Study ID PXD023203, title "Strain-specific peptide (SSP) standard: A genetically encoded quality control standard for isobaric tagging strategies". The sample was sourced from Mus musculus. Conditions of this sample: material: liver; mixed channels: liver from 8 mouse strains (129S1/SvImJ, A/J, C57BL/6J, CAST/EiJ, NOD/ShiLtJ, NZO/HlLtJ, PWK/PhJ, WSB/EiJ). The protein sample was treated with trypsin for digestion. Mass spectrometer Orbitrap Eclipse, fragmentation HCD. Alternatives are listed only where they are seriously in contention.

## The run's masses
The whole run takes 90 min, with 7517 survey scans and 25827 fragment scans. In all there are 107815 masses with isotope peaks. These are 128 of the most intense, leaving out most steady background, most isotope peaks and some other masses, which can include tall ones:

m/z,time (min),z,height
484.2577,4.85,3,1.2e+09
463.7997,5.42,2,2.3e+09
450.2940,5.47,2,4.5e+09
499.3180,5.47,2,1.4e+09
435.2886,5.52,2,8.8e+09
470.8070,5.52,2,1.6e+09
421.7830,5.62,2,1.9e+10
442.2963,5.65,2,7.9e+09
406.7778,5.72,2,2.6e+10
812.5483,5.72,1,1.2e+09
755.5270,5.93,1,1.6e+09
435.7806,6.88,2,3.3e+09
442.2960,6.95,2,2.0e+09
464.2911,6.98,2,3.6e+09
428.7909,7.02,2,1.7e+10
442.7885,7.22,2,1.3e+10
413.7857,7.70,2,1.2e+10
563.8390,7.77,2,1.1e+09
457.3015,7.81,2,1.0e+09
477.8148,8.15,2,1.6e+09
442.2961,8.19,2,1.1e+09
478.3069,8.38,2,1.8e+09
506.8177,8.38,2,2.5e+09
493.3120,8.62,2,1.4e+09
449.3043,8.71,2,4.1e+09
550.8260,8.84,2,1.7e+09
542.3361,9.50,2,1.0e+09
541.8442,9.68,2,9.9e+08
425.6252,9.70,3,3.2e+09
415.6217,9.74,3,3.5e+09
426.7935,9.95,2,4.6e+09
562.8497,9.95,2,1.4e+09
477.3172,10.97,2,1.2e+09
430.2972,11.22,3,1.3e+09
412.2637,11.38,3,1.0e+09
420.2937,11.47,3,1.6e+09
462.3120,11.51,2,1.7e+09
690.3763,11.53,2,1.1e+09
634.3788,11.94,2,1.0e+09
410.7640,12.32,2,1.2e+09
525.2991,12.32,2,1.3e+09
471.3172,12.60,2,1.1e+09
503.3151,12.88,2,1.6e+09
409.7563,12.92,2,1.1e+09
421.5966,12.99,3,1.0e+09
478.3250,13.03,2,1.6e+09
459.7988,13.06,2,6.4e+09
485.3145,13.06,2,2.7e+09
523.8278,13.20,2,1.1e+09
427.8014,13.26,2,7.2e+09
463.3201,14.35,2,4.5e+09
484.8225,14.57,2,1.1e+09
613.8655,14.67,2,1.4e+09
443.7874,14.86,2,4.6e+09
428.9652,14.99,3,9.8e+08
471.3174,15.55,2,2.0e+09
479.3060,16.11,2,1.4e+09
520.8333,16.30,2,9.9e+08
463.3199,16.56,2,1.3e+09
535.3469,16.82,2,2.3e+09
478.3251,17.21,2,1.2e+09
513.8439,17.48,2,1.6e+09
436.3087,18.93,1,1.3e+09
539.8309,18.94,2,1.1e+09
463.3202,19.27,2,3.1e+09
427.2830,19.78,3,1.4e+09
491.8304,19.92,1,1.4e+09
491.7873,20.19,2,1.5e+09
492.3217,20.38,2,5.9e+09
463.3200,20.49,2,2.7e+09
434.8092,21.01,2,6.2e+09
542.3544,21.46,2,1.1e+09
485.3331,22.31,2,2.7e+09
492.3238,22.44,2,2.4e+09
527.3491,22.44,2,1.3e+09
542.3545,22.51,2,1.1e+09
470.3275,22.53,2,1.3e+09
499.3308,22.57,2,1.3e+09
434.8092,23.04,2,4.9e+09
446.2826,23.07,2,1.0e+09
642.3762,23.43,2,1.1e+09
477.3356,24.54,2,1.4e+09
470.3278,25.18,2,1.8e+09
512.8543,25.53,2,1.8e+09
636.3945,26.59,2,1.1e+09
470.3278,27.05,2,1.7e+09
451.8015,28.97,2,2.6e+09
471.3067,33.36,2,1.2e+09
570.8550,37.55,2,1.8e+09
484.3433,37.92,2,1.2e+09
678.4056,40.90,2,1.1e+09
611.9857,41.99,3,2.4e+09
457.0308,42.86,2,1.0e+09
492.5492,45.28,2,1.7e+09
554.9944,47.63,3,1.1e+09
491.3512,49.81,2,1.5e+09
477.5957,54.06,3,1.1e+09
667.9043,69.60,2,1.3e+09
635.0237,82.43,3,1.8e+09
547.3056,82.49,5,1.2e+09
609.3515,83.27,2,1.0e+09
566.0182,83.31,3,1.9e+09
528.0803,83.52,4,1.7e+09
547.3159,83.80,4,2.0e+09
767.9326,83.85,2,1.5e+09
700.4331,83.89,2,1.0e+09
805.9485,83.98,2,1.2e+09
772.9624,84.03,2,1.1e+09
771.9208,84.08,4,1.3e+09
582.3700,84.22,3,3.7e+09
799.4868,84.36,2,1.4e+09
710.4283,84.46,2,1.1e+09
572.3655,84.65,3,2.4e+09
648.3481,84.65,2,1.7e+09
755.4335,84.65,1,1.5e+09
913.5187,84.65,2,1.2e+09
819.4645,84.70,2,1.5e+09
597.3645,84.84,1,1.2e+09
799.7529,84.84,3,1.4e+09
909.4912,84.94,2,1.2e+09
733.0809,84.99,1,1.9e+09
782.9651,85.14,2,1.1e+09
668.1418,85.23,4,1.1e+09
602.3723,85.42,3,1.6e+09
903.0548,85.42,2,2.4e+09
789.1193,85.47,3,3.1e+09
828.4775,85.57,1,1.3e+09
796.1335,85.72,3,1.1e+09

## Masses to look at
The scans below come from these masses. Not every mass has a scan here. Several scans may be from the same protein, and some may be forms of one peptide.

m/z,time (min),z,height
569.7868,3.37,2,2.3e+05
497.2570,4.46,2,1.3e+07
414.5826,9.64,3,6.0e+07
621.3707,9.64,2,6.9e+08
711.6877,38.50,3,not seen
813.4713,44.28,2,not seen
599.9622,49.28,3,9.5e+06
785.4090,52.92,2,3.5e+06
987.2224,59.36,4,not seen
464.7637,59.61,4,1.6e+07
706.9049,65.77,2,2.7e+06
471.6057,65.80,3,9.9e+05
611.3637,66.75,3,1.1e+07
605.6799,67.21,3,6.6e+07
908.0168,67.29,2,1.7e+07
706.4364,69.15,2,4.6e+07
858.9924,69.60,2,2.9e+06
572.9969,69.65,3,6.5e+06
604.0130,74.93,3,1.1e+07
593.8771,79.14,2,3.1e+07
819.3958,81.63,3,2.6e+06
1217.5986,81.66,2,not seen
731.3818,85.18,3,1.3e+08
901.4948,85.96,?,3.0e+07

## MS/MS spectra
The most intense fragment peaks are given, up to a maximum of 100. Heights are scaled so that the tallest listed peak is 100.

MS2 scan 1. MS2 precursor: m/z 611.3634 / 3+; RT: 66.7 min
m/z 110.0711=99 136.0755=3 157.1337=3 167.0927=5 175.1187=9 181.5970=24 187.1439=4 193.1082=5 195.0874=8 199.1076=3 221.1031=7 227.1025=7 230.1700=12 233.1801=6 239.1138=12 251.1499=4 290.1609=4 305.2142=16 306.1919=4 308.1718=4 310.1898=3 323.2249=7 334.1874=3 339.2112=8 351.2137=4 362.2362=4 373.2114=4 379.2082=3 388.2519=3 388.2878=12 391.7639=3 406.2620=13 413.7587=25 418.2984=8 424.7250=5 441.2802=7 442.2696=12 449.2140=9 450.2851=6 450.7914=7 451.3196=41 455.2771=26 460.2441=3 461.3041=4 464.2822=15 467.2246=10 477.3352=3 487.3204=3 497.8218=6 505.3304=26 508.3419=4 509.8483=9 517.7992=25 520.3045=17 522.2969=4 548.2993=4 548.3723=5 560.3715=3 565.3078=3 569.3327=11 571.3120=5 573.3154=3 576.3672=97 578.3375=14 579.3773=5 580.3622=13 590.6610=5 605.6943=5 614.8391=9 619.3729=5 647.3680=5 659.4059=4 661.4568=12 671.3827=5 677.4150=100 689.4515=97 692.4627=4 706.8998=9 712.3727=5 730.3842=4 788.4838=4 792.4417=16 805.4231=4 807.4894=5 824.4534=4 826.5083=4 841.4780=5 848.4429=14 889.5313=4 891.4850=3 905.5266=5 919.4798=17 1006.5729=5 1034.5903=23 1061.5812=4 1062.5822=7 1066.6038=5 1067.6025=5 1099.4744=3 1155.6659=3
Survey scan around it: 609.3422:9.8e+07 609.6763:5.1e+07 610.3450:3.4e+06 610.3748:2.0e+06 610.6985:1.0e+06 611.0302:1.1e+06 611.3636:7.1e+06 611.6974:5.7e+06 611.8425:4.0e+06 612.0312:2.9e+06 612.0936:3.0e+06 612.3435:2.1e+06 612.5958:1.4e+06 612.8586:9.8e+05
Assignment: [+304.2071]-TVAIHTLDPEK[+304.2071]
Posterior probability: 99%
From: Complement C3 (C3, P01027)
Peak labels:
immonium H 110.0711
int. PE-CO 199.1076
int. HT-H2O 221.1031
int. PE 227.1025
int. HT 239.1138
int. IH 251.1499
cleaved tag 305.2142
y(3)++ 339.2112
b(1) 406.2620
b(5)++ 413.7587
y(1) 451.3196
b(6)-H2O++ 455.2771
b(6)++ 464.2822
int. HTLD 467.2246
a(2) 477.3352
b(2)-H2O 487.3204
b(2) 505.3304
a(3) 548.3723
b(8)-H2O++ 569.3327
b(3) 576.3672
b(8)++ 578.3375
y(2) 580.3622
prec-NH3+++ 605.6943
y(3)-H2O 659.4059
a(4) 661.4568
y(3) 677.4150
b(4) 689.4515
y(4) 792.4417
b(5) 826.5083
y(5) 905.5266
y(6) 1006.5729
b(8) 1155.6659

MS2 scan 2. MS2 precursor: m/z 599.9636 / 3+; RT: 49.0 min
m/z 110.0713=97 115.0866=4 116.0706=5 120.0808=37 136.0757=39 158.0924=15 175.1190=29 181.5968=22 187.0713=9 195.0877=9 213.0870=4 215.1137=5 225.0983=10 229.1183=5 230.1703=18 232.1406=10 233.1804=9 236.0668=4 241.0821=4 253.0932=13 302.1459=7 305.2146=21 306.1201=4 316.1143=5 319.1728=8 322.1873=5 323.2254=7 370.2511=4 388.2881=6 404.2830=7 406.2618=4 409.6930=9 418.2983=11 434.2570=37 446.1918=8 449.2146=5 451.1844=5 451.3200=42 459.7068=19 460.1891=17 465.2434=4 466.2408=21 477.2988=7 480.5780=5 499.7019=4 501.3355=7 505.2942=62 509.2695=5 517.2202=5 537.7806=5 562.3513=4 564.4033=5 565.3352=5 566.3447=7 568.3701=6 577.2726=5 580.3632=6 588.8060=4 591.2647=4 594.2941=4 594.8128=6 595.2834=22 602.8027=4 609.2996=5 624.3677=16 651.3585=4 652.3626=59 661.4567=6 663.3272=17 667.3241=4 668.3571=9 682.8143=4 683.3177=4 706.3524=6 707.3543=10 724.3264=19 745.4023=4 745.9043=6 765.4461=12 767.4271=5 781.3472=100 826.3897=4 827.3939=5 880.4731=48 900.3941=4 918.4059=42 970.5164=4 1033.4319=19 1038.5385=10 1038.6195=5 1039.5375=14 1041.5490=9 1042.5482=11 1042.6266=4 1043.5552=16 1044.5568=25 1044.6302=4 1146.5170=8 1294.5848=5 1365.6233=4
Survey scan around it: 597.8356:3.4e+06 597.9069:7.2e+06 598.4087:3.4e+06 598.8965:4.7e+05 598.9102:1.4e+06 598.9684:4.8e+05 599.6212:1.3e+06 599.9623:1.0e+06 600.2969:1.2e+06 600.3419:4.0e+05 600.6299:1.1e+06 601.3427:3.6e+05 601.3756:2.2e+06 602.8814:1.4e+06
Assignment: [+304.2071]-EAFIDHGEEFSGR
Posterior probability: 99%
From: a variant or close relative of Cytochrome P450 2C40 (Cyp2c40, P56657)
Peak labels:
immonium H 110.0713
immonium F 120.0808
y(1)-NH3 158.0924
y(1) 175.1190
int. GE 187.0713
int. HG 195.0877
y(2)-NH3 215.1137
int. DH-CO 225.0983
int. ID 229.1183
y(2) 232.1406
int. DH 253.0932
y(3)-NH3 302.1459
cleaved tag 305.2146
int. GEE 316.1143
y(3) 319.1728
a(1) 406.2618
b(1) 434.2570
y(4)-NH3 449.2146
y(8)++ 459.7068
y(4) 466.2408
a(2) 477.2988
b(2) 505.2942
b(6)++ 509.2695
y(9)++ 517.2202
b(7)++ 537.7806
y(5)-H2O 577.2726
y(5) 595.2834
a(3) 624.3677
b(3) 652.3626
y(12)++ 682.8143
y(12)++ 13C 683.3177
y(6) 724.3264
b(4) 765.4461
y(7) 781.3472
b(5) 880.4731
y(8)-H2O 900.3941
y(8) 918.4059
y(9) 1033.4319
y(10) 1146.5170

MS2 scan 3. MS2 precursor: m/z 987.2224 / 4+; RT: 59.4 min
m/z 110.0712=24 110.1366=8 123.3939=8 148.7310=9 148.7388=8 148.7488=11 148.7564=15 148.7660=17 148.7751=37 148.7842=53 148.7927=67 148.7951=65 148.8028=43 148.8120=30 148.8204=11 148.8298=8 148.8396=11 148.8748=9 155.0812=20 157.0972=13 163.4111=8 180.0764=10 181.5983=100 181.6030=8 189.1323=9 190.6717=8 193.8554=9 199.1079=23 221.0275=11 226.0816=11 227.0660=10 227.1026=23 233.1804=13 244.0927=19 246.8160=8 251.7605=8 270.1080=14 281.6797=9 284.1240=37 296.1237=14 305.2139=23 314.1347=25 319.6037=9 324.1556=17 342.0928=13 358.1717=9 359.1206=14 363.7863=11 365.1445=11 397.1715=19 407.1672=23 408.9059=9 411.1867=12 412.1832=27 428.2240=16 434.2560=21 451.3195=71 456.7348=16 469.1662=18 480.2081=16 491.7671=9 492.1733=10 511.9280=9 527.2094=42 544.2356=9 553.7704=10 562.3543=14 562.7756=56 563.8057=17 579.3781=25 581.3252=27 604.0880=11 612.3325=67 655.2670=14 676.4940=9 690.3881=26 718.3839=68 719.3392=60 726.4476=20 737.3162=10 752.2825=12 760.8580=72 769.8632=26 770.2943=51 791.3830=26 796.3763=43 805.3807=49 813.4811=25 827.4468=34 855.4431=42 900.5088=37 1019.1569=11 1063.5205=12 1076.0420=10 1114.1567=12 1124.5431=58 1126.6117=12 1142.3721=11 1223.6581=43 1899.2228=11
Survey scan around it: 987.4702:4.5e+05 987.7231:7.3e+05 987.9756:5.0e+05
Assignment: [+304.2071]-EFHHGPDPTDTAPGEQDQDVASSPPESSFQK[+304.2071]
Posterior probability: 99%
From: Endoplasmic reticulum resident protein 44 (Erp44, Q9D1Q6)
Peak labels:
immonium H 110.0712
int. GP 155.0812
int. PT 199.1079
int. PE 227.1026
int. QD 244.0927
int. GPD 270.1080
y(2)-NH3++ 281.6797
int. PGE 284.1240
int. DPT-H2O 296.1237
cleaved tag 305.2139
int. DPT 314.1347
int. PPE 324.1556
int. DQD 359.1206
int. HGPD 407.1672
int. PDPT 411.1867
int. PGEQ 412.1832
b(4)++ 428.2240
b(1) 434.2560
y(1) 451.3195
b(5)++ 456.7348
int. PGEQD 527.2094
b(7)-H2O++ 553.7704
y(2)-NH3 562.3543
b(7)++ 562.7756
y(7)++ 563.8057
y(2) 579.3781
b(2) 581.3252
y(8)++ 612.3325
int. PGEQDQ 655.2670
a(3) 690.3881
b(3) 718.3839
b(10)++ 719.3392
y(3) 726.4476
b(11)-H2O++ 760.8580
b(11)++ 769.8632
b(12)-H2O++ 796.3763
b(12)++ 805.3807
y(4) 813.4811
a(4) 827.4468
b(4) 855.4431
y(5) 900.5088
b(7) 1124.5431
y(7) 1126.6117
y(8) 1223.6581

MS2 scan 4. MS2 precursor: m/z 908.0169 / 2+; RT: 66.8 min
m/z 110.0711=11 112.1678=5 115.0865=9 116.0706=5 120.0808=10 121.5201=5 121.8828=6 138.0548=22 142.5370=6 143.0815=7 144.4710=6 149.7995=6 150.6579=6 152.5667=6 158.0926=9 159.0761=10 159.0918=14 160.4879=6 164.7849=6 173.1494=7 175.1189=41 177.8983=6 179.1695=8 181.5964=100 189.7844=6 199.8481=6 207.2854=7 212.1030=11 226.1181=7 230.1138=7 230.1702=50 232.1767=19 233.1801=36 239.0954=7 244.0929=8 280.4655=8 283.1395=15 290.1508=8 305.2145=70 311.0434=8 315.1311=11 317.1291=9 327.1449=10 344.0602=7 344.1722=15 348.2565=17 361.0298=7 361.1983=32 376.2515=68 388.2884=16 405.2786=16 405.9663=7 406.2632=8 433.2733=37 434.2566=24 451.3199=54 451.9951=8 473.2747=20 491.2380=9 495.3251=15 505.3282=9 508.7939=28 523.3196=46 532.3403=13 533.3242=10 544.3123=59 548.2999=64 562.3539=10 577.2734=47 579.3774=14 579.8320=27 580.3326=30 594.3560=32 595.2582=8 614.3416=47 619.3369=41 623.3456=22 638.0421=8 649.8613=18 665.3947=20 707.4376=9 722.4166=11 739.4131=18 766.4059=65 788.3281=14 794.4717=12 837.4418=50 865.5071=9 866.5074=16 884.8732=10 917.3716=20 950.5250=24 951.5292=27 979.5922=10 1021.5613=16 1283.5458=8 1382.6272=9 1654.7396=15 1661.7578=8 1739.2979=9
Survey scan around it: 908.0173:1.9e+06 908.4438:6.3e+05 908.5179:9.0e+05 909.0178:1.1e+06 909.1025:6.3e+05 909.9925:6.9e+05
Assignment: [+304.2071]-QDAFALASQQK[+304.2071]
Posterior probability: 99%
From: 3-ketoacyl-CoA thiolase B, peroxisomal (Acaa1b, Q8VCH0)
Peak labels:
immonium F 120.0808
int. AFA 290.1508
cleaved tag 305.2145
a(1) 405.2786
b(1) 433.2733
y(1) 451.3199
b(2) 548.2999
y(2)-NH3 562.3539
y(2) 579.3774
b(3) 619.3369
y(3) 707.4376
b(4) 766.4059
y(4) 794.4717
b(5) 837.4418
y(5) 865.5071
b(6) 950.5250
b(6) 13C 951.5292
b(7) 1021.5613

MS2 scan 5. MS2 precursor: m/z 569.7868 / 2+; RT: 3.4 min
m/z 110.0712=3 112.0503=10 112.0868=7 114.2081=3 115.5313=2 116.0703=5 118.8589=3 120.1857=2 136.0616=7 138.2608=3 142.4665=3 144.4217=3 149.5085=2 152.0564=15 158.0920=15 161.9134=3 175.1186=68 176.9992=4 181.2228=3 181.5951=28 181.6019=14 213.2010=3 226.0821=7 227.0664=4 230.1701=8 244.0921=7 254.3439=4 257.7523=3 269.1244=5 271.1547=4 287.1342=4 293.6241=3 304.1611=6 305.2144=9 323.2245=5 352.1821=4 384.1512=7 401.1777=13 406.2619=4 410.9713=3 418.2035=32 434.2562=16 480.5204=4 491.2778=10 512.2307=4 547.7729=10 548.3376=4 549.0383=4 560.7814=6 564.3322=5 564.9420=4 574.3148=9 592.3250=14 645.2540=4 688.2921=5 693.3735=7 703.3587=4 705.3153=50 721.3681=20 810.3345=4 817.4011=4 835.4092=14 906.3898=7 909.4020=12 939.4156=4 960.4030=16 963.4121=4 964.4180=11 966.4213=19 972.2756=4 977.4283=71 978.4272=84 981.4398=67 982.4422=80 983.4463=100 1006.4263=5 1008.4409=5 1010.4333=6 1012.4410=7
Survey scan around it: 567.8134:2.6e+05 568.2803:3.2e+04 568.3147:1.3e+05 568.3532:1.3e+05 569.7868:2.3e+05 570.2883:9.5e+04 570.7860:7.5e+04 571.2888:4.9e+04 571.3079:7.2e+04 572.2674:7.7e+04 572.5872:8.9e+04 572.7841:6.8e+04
Assignment: [+304.2071]-EGTENER
Posterior probability: 99%
From: Stromal interaction molecule 1 (Stim1, P70302) (or a close relative)
Peak labels:
immonium R-NH3 112.0868
y(1)-NH3 158.0920
y(1) 175.1186
y(2)-NH3 287.1342
y(2) 304.1611
cleaved tag 305.2144
y(3)-NH3 401.1777
a(1) 406.2619
y(3) 418.2035
b(1) 434.2562
b(2) 491.2778
prec-H2O++ 560.7814
a(3) 564.3322
b(3)-H2O 574.3148
b(3) 592.3250
y(6)-NH3 688.2921
a(4) 693.3735
b(4)-H2O 703.3587
y(6) 705.3153
b(4) 721.3681
b(5)-H2O 817.4011
b(5) 835.4092

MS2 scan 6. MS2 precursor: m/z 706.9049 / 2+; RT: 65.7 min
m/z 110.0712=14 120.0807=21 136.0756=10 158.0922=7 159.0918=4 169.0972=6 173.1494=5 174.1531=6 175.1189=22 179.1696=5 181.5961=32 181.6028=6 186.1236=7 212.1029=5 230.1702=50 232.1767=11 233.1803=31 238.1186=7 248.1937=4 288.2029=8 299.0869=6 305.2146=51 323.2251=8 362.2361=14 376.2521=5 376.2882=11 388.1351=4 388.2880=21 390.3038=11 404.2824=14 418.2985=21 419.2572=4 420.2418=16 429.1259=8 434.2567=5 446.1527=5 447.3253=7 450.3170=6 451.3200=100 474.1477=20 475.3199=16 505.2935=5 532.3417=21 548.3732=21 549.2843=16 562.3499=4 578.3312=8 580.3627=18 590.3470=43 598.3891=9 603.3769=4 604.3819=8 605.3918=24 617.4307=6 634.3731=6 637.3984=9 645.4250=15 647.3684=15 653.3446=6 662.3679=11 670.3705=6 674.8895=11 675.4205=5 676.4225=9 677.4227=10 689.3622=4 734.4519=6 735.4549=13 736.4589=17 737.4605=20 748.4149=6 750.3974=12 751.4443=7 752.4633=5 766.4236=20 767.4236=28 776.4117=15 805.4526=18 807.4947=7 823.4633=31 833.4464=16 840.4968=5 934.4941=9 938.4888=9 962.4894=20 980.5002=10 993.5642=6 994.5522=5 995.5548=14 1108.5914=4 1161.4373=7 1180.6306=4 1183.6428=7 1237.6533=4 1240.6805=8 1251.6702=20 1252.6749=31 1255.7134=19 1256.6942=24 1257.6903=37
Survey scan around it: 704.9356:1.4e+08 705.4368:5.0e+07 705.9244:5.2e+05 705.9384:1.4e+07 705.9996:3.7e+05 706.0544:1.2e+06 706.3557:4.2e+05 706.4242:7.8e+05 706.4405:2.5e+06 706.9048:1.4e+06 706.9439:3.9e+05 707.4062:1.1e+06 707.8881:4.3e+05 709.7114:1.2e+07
Assignment: [+304.2071]-GLDGWEK[+304.2071]
Posterior probability: 98%
From: Adenylosuccinate synthetase isozyme 2 (Adss2, P46664)
Peak labels:
immonium W 159.0918
cleaved tag 305.2146
b(1) 362.2361
a(2) 447.3253
y(1) 451.3200
b(2) 475.3199
a(3) 562.3499
y(2) 580.3627
b(3) 590.3470
b(4) 647.3684
y(4)-H2O 805.4526
y(4) 823.4633
b(5) 833.4464
a(6) 934.4941
y(5) 938.4888
b(6) 962.4894

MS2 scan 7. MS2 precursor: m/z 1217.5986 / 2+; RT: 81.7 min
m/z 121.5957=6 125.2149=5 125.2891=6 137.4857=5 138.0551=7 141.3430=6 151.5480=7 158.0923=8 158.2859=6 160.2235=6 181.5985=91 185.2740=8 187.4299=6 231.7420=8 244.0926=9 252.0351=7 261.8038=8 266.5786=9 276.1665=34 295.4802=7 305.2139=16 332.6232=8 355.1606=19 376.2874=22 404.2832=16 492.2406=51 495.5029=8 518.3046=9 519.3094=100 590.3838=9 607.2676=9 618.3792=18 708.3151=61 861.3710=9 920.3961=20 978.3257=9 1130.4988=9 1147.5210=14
Assignment: [+304.2071]-VDVPAADLSDQVPDTDSETR
Posterior probability: 90%
From: Complement C3 (C3, P01027)
Peak labels:
y(1)-NH3 158.0923
int. DQ 244.0926
y(2) 276.1665
cleaved tag 305.2139
int. PAAD 355.1606
a(1) 376.2874
b(1) 404.2832
y(4) 492.2406
b(2) 519.3094
a(3) 590.3838
y(5) 607.2676
b(3) 618.3792
y(6) 708.3151
y(8) 920.3961
y(10)-NH3 1130.4988
y(10) 1147.5210

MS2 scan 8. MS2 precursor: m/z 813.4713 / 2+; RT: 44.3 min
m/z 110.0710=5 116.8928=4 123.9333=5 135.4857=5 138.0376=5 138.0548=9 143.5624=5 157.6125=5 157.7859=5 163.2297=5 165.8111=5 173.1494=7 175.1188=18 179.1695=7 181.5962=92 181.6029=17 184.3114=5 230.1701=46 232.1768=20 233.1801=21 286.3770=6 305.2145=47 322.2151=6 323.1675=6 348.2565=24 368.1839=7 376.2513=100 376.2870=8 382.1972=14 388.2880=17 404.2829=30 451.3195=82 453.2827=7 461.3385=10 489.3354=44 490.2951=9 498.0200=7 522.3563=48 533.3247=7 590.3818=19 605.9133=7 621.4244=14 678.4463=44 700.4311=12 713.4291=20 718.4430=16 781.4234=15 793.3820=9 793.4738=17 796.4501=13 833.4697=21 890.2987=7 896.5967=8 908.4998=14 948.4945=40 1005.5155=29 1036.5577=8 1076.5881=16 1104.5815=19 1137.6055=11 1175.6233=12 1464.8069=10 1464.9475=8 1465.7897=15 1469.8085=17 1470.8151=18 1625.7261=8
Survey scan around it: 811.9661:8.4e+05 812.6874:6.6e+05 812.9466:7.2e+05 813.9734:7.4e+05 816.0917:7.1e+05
Assignment: [+304.2071]-ALTQDDGVAK[+304.2071]
Posterior probability: 99%
From: Complement C3 (C3, P01027)
Peak labels:
cleaved tag 305.2145
a(1) 348.2565
b(1) 376.2513
y(1) 451.3195
a(2) 461.3385
b(2) 489.3354
y(2) 522.3563
b(3) 590.3818
y(3) 621.4244
y(4) 678.4463
b(4)-H2O 700.4311
b(4) 718.4430
y(5) 793.4738
b(5) 833.4697
y(6) 908.4998
b(6) 948.4945
b(7) 1005.5155
y(7) 1036.5577
a(8) 1076.5881
b(8) 1104.5815
y(8) 1137.6055
b(9) 1175.6233

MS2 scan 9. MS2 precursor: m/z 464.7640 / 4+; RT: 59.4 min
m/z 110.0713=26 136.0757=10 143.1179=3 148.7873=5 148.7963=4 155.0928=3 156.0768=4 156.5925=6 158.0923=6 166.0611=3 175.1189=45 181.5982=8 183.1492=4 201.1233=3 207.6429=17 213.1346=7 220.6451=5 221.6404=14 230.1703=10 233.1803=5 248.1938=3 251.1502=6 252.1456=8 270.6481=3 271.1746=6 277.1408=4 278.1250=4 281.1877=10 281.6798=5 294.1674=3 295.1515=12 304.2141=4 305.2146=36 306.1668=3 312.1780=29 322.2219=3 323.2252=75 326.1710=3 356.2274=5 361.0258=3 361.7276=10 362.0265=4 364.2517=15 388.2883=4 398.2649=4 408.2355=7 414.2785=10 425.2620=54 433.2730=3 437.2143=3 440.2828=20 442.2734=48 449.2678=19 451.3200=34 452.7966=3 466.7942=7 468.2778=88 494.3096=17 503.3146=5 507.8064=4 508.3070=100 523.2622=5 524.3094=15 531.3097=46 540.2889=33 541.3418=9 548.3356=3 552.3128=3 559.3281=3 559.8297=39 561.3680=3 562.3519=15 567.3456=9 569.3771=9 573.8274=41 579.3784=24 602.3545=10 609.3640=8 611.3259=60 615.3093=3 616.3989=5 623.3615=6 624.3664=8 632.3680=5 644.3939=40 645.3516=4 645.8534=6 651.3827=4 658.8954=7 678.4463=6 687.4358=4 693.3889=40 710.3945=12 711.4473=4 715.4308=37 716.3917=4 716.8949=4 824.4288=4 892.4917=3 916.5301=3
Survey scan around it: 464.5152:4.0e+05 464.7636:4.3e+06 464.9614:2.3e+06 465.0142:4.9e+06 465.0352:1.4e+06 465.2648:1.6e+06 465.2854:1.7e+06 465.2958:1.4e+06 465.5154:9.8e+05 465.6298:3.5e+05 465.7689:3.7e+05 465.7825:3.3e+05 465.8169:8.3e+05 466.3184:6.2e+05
Assignment: [+304.2071]-MM[+15.9949]K[+304.2071]DLEGLHR via the M+2 peak
Posterior probability: 45%
Other candidates: [+304.2071]-M[+15.9949]MK[+304.2071]DLEGLHR via the M+2 peak, 45%
From: Stromal interaction molecule 1 (Stim1, P70302)
Peak labels, assuming the first:
immonium H 110.0713
y(2)++ 156.5925
y(1)-NH3 158.0923
y(1) 175.1189
y(3)++ 213.1346
y(2)-H2O 294.1674
y(2)-NH3 295.1515
cleaved tag 305.2146
y(5)++ 306.1668
y(2) 312.1780
y(3)-NH3 408.2355
y(3) 425.2620
int. EGLH 437.2143
y(5) 611.3259

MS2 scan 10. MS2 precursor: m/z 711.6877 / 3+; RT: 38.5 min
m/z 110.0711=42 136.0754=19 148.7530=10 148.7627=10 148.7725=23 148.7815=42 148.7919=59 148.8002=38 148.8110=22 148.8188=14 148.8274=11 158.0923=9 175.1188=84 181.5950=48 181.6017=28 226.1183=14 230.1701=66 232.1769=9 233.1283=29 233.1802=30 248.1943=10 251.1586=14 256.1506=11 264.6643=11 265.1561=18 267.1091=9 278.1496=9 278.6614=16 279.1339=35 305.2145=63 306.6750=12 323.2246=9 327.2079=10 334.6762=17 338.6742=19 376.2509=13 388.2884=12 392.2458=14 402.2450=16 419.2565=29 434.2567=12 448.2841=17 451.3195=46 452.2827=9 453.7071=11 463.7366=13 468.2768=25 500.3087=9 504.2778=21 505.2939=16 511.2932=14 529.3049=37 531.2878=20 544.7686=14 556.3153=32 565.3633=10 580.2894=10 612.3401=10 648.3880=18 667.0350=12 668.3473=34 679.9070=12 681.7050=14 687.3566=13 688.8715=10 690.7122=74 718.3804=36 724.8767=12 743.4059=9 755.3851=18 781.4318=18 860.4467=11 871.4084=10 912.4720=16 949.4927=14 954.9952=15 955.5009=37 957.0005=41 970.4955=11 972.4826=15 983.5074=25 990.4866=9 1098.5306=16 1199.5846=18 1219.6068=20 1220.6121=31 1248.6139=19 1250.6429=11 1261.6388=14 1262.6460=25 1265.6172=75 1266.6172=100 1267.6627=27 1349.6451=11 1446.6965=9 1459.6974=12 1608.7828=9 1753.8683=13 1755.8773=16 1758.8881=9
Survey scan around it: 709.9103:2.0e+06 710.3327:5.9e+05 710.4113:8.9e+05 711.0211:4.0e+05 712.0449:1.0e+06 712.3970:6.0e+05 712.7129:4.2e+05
Assignment: [+304.2071]-NHMPYTNAMVHEVQR via the M+2 peak
Posterior probability: 95%
From: Cytochrome P450 2C40 (Cyp2c40, P56657)
Peak labels:
immonium H 110.0711
immonium Y 136.0754
y(1)-NH3 158.0923
y(1) 175.1188
b(2)++ 278.6614
cleaved tag 305.2145
y(5)++ 334.6762
y(3) 402.2450
b(1) 419.2565
y(4) 531.2878
b(2) 556.3153
y(5) 668.3473
b(3) 687.3566

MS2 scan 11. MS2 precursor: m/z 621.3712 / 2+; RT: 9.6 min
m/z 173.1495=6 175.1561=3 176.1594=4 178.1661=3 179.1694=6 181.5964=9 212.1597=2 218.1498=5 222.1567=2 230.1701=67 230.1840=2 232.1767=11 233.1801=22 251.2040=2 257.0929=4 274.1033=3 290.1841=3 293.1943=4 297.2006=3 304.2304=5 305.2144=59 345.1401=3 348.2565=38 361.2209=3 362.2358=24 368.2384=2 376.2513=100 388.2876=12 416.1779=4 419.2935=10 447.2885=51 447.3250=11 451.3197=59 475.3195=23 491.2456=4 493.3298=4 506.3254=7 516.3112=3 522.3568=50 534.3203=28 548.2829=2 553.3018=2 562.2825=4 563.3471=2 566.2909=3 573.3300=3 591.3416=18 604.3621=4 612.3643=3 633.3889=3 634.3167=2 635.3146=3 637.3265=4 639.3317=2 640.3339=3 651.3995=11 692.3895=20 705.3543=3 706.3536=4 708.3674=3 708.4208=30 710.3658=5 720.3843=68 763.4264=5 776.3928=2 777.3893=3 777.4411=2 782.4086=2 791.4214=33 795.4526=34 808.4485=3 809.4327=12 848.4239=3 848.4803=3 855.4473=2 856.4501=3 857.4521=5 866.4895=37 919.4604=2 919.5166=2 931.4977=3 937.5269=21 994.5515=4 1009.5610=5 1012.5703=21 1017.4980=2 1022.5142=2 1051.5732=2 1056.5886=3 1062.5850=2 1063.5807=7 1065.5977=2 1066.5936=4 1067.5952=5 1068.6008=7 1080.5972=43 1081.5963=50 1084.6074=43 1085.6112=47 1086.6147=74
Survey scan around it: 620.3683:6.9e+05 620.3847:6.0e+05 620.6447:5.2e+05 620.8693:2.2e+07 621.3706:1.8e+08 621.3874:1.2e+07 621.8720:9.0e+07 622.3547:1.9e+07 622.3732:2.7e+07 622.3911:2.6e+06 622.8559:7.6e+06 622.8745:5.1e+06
Assignment: [+304.2071]-AASGEAK[+304.2071]
Posterior probability: 85%
Peak labels:
int. SGE 274.1033
cleaved tag 305.2144
int. ASGE 345.1401
a(1) 348.2565
b(1) 376.2513
a(2) 419.2935
b(2) 447.2885
y(1) 451.3197
a(3) 506.3254
b(3)-H2O 516.3112
y(2) 522.3568
b(3) 534.3203
a(4) 563.3471
b(4)-H2O 573.3300
b(4) 591.3416
prec-H2O++ 612.3643
y(3)-H2O 633.3889
y(3) 651.3995
a(5) 692.3895
y(4) 708.4208
b(5) 720.3843
a(6) 763.4264
y(5)-H2O 777.4411
b(6) 791.4214
y(5) 795.4526
y(6)-H2O 848.4803
y(6) 866.4895

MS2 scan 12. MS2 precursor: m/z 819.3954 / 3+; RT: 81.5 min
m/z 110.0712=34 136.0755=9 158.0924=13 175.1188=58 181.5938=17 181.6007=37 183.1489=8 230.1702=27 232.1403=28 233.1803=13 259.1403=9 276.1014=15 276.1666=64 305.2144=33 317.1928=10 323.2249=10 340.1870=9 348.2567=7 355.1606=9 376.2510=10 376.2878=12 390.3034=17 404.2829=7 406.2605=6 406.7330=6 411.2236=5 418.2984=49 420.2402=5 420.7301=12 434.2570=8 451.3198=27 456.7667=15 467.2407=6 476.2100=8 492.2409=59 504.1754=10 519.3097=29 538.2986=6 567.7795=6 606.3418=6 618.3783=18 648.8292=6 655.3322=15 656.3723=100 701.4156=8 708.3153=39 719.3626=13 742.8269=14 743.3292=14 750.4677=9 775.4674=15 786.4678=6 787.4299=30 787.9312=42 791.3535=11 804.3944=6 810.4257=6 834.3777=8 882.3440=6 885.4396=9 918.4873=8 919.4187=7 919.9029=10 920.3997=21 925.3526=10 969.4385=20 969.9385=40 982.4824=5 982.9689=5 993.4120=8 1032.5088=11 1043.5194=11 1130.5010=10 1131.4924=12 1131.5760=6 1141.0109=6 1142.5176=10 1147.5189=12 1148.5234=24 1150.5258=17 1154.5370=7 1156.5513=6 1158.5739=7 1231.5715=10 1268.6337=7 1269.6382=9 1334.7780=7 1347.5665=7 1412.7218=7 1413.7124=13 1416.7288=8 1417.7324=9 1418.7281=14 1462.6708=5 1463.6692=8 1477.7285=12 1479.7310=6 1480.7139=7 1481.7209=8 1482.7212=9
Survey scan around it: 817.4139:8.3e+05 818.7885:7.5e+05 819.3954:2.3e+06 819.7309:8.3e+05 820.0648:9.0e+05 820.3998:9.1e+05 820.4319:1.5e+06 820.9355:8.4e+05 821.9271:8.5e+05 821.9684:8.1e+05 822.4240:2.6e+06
Compared with scan 7, this peptide measures about 21.98 Da heavier. Shared peaks include scan 7's b(1), b(2), b(3), y(2), y(4), y(6), y(8) and y(10).
Assignment: [+304.2071]-VDVPAADLSDQVPDTDSETR + a sodium ion in place of a proton (+21.982 Da) (site open)
Posterior probability: 90%
From: Complement C3 (C3, P01027)
Peak labels:
y(1)-NH3 158.0924
y(1) 175.1188
y(2)-NH3 259.1403
y(2) 276.1666
cleaved tag 305.2144
int. PAAD 355.1606
a(1) 376.2878
b(1) 404.2829
y(4) 492.2409
b(2) 519.3097
b(3) 618.3783
y(6) 708.3153
y(13)++ 742.8269
y(13)++ 13C 743.3292
b(5) 786.4678
y(17)++ 919.9029
y(8) 920.3997
y(18)++ 969.4385
y(18)++ 13C 969.9385
y(10)-NH3 1130.5010
y(10) 1147.5189

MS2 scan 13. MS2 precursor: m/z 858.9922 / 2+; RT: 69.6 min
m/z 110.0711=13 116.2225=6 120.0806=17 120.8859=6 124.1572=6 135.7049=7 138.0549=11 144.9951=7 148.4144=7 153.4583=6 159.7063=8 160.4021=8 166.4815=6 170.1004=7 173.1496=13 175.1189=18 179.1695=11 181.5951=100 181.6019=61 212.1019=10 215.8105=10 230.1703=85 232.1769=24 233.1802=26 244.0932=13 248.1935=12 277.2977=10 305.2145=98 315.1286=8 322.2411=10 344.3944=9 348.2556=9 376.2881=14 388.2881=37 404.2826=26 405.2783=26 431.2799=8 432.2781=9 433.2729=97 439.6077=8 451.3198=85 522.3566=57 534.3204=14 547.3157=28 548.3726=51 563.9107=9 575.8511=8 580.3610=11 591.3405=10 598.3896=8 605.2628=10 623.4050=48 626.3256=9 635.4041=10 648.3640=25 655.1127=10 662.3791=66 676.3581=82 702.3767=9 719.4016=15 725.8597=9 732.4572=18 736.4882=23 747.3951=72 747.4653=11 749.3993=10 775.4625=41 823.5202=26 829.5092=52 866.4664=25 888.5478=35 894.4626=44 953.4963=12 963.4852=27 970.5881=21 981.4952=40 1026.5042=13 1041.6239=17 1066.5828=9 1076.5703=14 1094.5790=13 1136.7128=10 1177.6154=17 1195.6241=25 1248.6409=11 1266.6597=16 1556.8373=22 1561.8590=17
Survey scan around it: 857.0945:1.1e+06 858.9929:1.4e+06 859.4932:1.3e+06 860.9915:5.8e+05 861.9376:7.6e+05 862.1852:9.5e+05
Assignment: [+304.2071]-QNEAFSLTAK[+304.2071]
Posterior probability: 99%
From: Complement C3 (C3, P01027)
Peak labels:
immonium F 120.0806
cleaved tag 305.2145
int. NEA 315.1286
a(1) 405.2783
b(1) 433.2729
y(1) 451.3198
y(2) 522.3566
b(2) 547.3157
y(3) 623.4050
a(3) 648.3640
b(3) 676.3581
a(4) 719.4016
y(4) 736.4882
b(4) 747.3951
y(5) 823.5202
a(5) 866.4664
b(5) 894.4626
a(6) 953.4963
b(6)-H2O 963.4852
y(6) 970.5881
b(6) 981.4952
y(7) 1041.6239
a(7) 1066.5828
b(7)-H2O 1076.5703
b(7) 1094.5790
b(8)-H2O 1177.6154
b(8) 1195.6241
b(9) 1266.6597

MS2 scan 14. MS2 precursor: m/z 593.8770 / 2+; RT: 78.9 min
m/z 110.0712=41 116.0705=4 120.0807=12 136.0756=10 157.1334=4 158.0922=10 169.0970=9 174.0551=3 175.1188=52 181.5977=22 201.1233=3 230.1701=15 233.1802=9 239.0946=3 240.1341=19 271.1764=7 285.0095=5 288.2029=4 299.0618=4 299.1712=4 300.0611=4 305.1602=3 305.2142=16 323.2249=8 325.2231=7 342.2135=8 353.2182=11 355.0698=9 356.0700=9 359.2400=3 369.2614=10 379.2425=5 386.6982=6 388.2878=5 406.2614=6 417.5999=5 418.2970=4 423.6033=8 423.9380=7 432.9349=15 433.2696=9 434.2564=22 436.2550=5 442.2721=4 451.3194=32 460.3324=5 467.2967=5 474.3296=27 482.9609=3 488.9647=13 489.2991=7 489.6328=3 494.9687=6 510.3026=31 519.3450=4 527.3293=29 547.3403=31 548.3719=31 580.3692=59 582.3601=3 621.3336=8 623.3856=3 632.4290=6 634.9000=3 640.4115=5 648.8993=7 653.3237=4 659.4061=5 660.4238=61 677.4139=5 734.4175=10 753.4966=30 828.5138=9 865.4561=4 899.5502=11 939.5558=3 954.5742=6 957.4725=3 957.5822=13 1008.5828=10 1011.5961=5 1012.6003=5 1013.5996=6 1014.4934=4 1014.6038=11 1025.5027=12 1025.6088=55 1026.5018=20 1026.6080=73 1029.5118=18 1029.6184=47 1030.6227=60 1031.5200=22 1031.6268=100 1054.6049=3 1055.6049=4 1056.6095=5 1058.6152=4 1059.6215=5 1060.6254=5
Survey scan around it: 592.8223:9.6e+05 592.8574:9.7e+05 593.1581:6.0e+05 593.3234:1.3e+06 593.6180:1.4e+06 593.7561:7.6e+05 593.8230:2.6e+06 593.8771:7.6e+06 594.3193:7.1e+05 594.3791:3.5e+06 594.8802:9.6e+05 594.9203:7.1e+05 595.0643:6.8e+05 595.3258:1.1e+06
Assignment: [+304.2071]-ELIPAAIR
Posterior probability: 99%
From: N-acetyltransferase family 8 member 2 (Nat8f2, Q8CHQ9)
Peak labels:
y(1)-NH3 158.0922
y(1) 175.1188
int. PAA 240.1341
y(2)-NH3 271.1764
y(2) 288.2029
cleaved tag 305.2142
y(3)-NH3 342.2135
int. IPAA 353.2182
y(3) 359.2400
a(1) 406.2614
b(1) 434.2564
y(5)-NH3 510.3026
a(2) 519.3450
y(5) 527.3293
b(2) 547.3403
y(6)-NH3 623.3856
a(3) 632.4290
y(6) 640.4115
b(3) 660.4238
y(7) 753.4966
b(5) 828.5138
b(6) 899.5502

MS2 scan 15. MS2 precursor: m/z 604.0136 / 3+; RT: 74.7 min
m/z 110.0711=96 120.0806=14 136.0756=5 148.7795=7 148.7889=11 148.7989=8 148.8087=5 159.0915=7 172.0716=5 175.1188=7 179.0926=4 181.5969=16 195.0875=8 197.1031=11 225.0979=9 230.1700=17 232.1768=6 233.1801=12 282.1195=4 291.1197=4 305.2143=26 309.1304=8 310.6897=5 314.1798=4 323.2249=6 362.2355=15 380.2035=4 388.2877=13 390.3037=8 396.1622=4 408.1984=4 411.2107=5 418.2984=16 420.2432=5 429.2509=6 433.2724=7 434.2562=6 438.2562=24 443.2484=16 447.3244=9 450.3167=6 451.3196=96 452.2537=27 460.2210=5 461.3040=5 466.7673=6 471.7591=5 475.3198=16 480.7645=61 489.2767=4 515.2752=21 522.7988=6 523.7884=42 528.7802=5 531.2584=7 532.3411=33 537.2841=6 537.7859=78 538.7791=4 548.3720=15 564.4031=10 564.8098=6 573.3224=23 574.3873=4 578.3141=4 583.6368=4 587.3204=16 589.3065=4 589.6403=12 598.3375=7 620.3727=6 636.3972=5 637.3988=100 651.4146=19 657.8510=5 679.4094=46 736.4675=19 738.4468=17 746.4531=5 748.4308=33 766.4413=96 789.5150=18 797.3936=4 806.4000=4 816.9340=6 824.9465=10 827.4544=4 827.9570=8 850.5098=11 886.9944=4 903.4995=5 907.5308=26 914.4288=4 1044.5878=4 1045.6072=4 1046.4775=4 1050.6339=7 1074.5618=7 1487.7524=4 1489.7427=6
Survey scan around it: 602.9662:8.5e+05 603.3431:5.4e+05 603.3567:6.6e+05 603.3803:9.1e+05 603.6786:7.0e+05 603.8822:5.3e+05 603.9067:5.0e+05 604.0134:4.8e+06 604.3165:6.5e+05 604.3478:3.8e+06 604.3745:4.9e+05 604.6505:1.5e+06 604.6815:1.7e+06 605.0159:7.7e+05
Assignment: [+304.2071]-GIGFSHGNVWK[+304.2071]
Posterior probability: 99%
From: Cytochrome P450 2C40 (Cyp2c40, P56657)
Peak labels:
immonium H 110.0711
immonium F 120.0806
immonium W 159.0915
int. GN 172.0716
int. HG 195.0875
int. SH-CO 197.1031
int. SH 225.0979
int. SHG 282.1195
cleaved tag 305.2143
int. HGN 309.1304
y(2)-NH3++ 310.6897
b(1) 362.2355
int. SHGN 396.1622
int. HGNV 408.1984
b(6)-H2O++ 443.2484
a(2) 447.3244
y(1) 451.3196
b(6)++ 452.2537
b(7)-H2O++ 471.7591
b(2) 475.3198
b(7)++ 480.7645
y(6)++ 522.7988
b(8)-H2O++ 528.7802
b(3) 532.3411
b(8)++ 537.7859
b(9)-H2O++ 578.3141
b(9)++ 587.3204
prec-NH3+++ 598.3375
y(2)-NH3 620.3727
y(2) 637.3988
a(4) 651.4146
b(4) 679.4094
y(3) 736.4675
a(5) 738.4468
b(5)-H2O 748.4308
b(5) 766.4413
y(4) 850.5098
b(6) 903.4995
y(5) 907.5308
y(6) 1044.5878
b(8) 1074.5618

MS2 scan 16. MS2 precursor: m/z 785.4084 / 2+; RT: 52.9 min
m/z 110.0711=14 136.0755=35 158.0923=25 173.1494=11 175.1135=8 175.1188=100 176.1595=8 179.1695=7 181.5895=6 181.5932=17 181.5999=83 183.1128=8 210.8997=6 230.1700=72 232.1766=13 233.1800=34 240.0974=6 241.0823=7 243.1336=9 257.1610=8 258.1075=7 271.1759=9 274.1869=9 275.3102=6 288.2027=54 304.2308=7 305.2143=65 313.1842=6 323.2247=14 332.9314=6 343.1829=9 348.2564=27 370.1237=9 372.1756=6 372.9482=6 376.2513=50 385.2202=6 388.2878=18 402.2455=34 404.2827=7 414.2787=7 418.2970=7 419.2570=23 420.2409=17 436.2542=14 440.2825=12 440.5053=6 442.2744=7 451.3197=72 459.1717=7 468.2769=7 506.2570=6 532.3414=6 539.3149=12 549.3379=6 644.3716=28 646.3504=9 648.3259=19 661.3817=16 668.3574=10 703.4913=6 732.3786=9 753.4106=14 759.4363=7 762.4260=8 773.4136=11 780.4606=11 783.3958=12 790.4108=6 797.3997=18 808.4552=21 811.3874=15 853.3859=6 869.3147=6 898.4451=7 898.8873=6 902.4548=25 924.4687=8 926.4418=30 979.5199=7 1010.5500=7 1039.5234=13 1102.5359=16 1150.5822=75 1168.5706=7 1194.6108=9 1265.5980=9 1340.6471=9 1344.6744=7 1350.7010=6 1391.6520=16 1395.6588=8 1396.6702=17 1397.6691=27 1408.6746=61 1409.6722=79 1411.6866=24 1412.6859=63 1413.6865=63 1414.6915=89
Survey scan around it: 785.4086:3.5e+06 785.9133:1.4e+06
Assignment: [+304.2071]-YAEEELEQVR
Posterior probability: 99%
From: Stromal interaction molecule 1 (Stim1, P70302)
Peak labels:
immonium Y 136.0755
y(1)-NH3 158.0923
y(1) 175.1188
y(2)-NH3 257.1610
y(2) 274.1869
cleaved tag 305.2143
int. EEL 372.1756
y(3)-NH3 385.2202
y(3) 402.2455
a(1) 440.2825
int. AEEE 459.1717
b(1) 468.2769
b(2) 539.3149
y(5) 644.3716
b(3) 668.3574
y(6) 773.4136
b(4) 797.3997
a(5) 898.4451
y(7) 902.4548
b(5) 926.4418
b(6) 1039.5234
y(9) 1102.5359
b(7) 1168.5706

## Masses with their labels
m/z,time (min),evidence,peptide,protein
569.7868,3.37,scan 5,[+304.2071]-EGTENER,Stim1 (or a close relative)
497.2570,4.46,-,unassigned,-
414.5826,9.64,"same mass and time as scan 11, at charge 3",[+304.2071]-AASGEAK[+304.2071],-
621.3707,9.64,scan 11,[+304.2071]-AASGEAK[+304.2071],-
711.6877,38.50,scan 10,[+304.2071]-NHMPYTNAMVHEVQR via the M+2 peak,Cyp2c40
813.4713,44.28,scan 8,[+304.2071]-ALTQDDGVAK[+304.2071],C3
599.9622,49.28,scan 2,[+304.2071]-EAFIDHGEEFSGR,a variant or close relative of Cyp2c40
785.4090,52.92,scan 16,[+304.2071]-YAEEELEQVR,Stim1
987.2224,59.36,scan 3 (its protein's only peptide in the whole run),[+304.2071]-EFHHGPDPTDTAPGEQDQDVASSPPESSFQK[+304.2071],Erp44 (rests on one peptide)
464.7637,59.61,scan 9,[+304.2071]-MM[+15.9949]K[+304.2071]DLEGLHR via the M+2 peak (site uncertain),Stim1
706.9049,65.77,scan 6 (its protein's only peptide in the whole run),[+304.2071]-GLDGWEK[+304.2071],Adss2 (rests on one peptide)
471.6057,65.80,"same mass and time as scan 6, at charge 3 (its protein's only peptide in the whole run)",[+304.2071]-GLDGWEK[+304.2071],Adss2 (rests on one peptide)
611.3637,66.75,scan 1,[+304.2071]-TVAIHTLDPEK[+304.2071],C3
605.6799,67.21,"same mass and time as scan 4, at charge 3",[+304.2071]-QDAFALASQQK[+304.2071],Acaa1b
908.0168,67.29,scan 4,[+304.2071]-QDAFALASQQK[+304.2071],Acaa1b
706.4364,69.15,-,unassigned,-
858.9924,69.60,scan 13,[+304.2071]-QNEAFSLTAK[+304.2071],C3
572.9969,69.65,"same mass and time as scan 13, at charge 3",[+304.2071]-QNEAFSLTAK[+304.2071],C3
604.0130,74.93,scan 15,[+304.2071]-GIGFSHGNVWK[+304.2071],Cyp2c40
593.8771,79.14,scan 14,[+304.2071]-ELIPAAIR,Nat8f2
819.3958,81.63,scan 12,[+304.2071]-VDVPAADLSDQVPDTDSETR with a sodium ion in place of a proton (+21.982 Da); the site is not settled,C3
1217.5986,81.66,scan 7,[+304.2071]-VDVPAADLSDQVPDTDSETR,C3
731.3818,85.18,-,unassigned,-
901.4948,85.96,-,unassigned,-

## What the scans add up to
- Scans 1, 7, 8, 12 and 13: 4 peptides of Complement C3 (C3, P01027). These scans cover residues 399-408, 941-951, 960-979 and 1326-1335 of its 1663 residues.
- Scans 2, 10 and 15: 3 peptides of Cytochrome P450 2C40 (Cyp2c40, P56657) or of its close relatives.
- Scans 5, 9 and 16: 3 peptides of Stromal interaction molecule 1 (Stim1, P70302). These scans cover residues 244-253, 305-311 and 316-325 of its 685 residues. 1 of the peptides could also come from a close relative.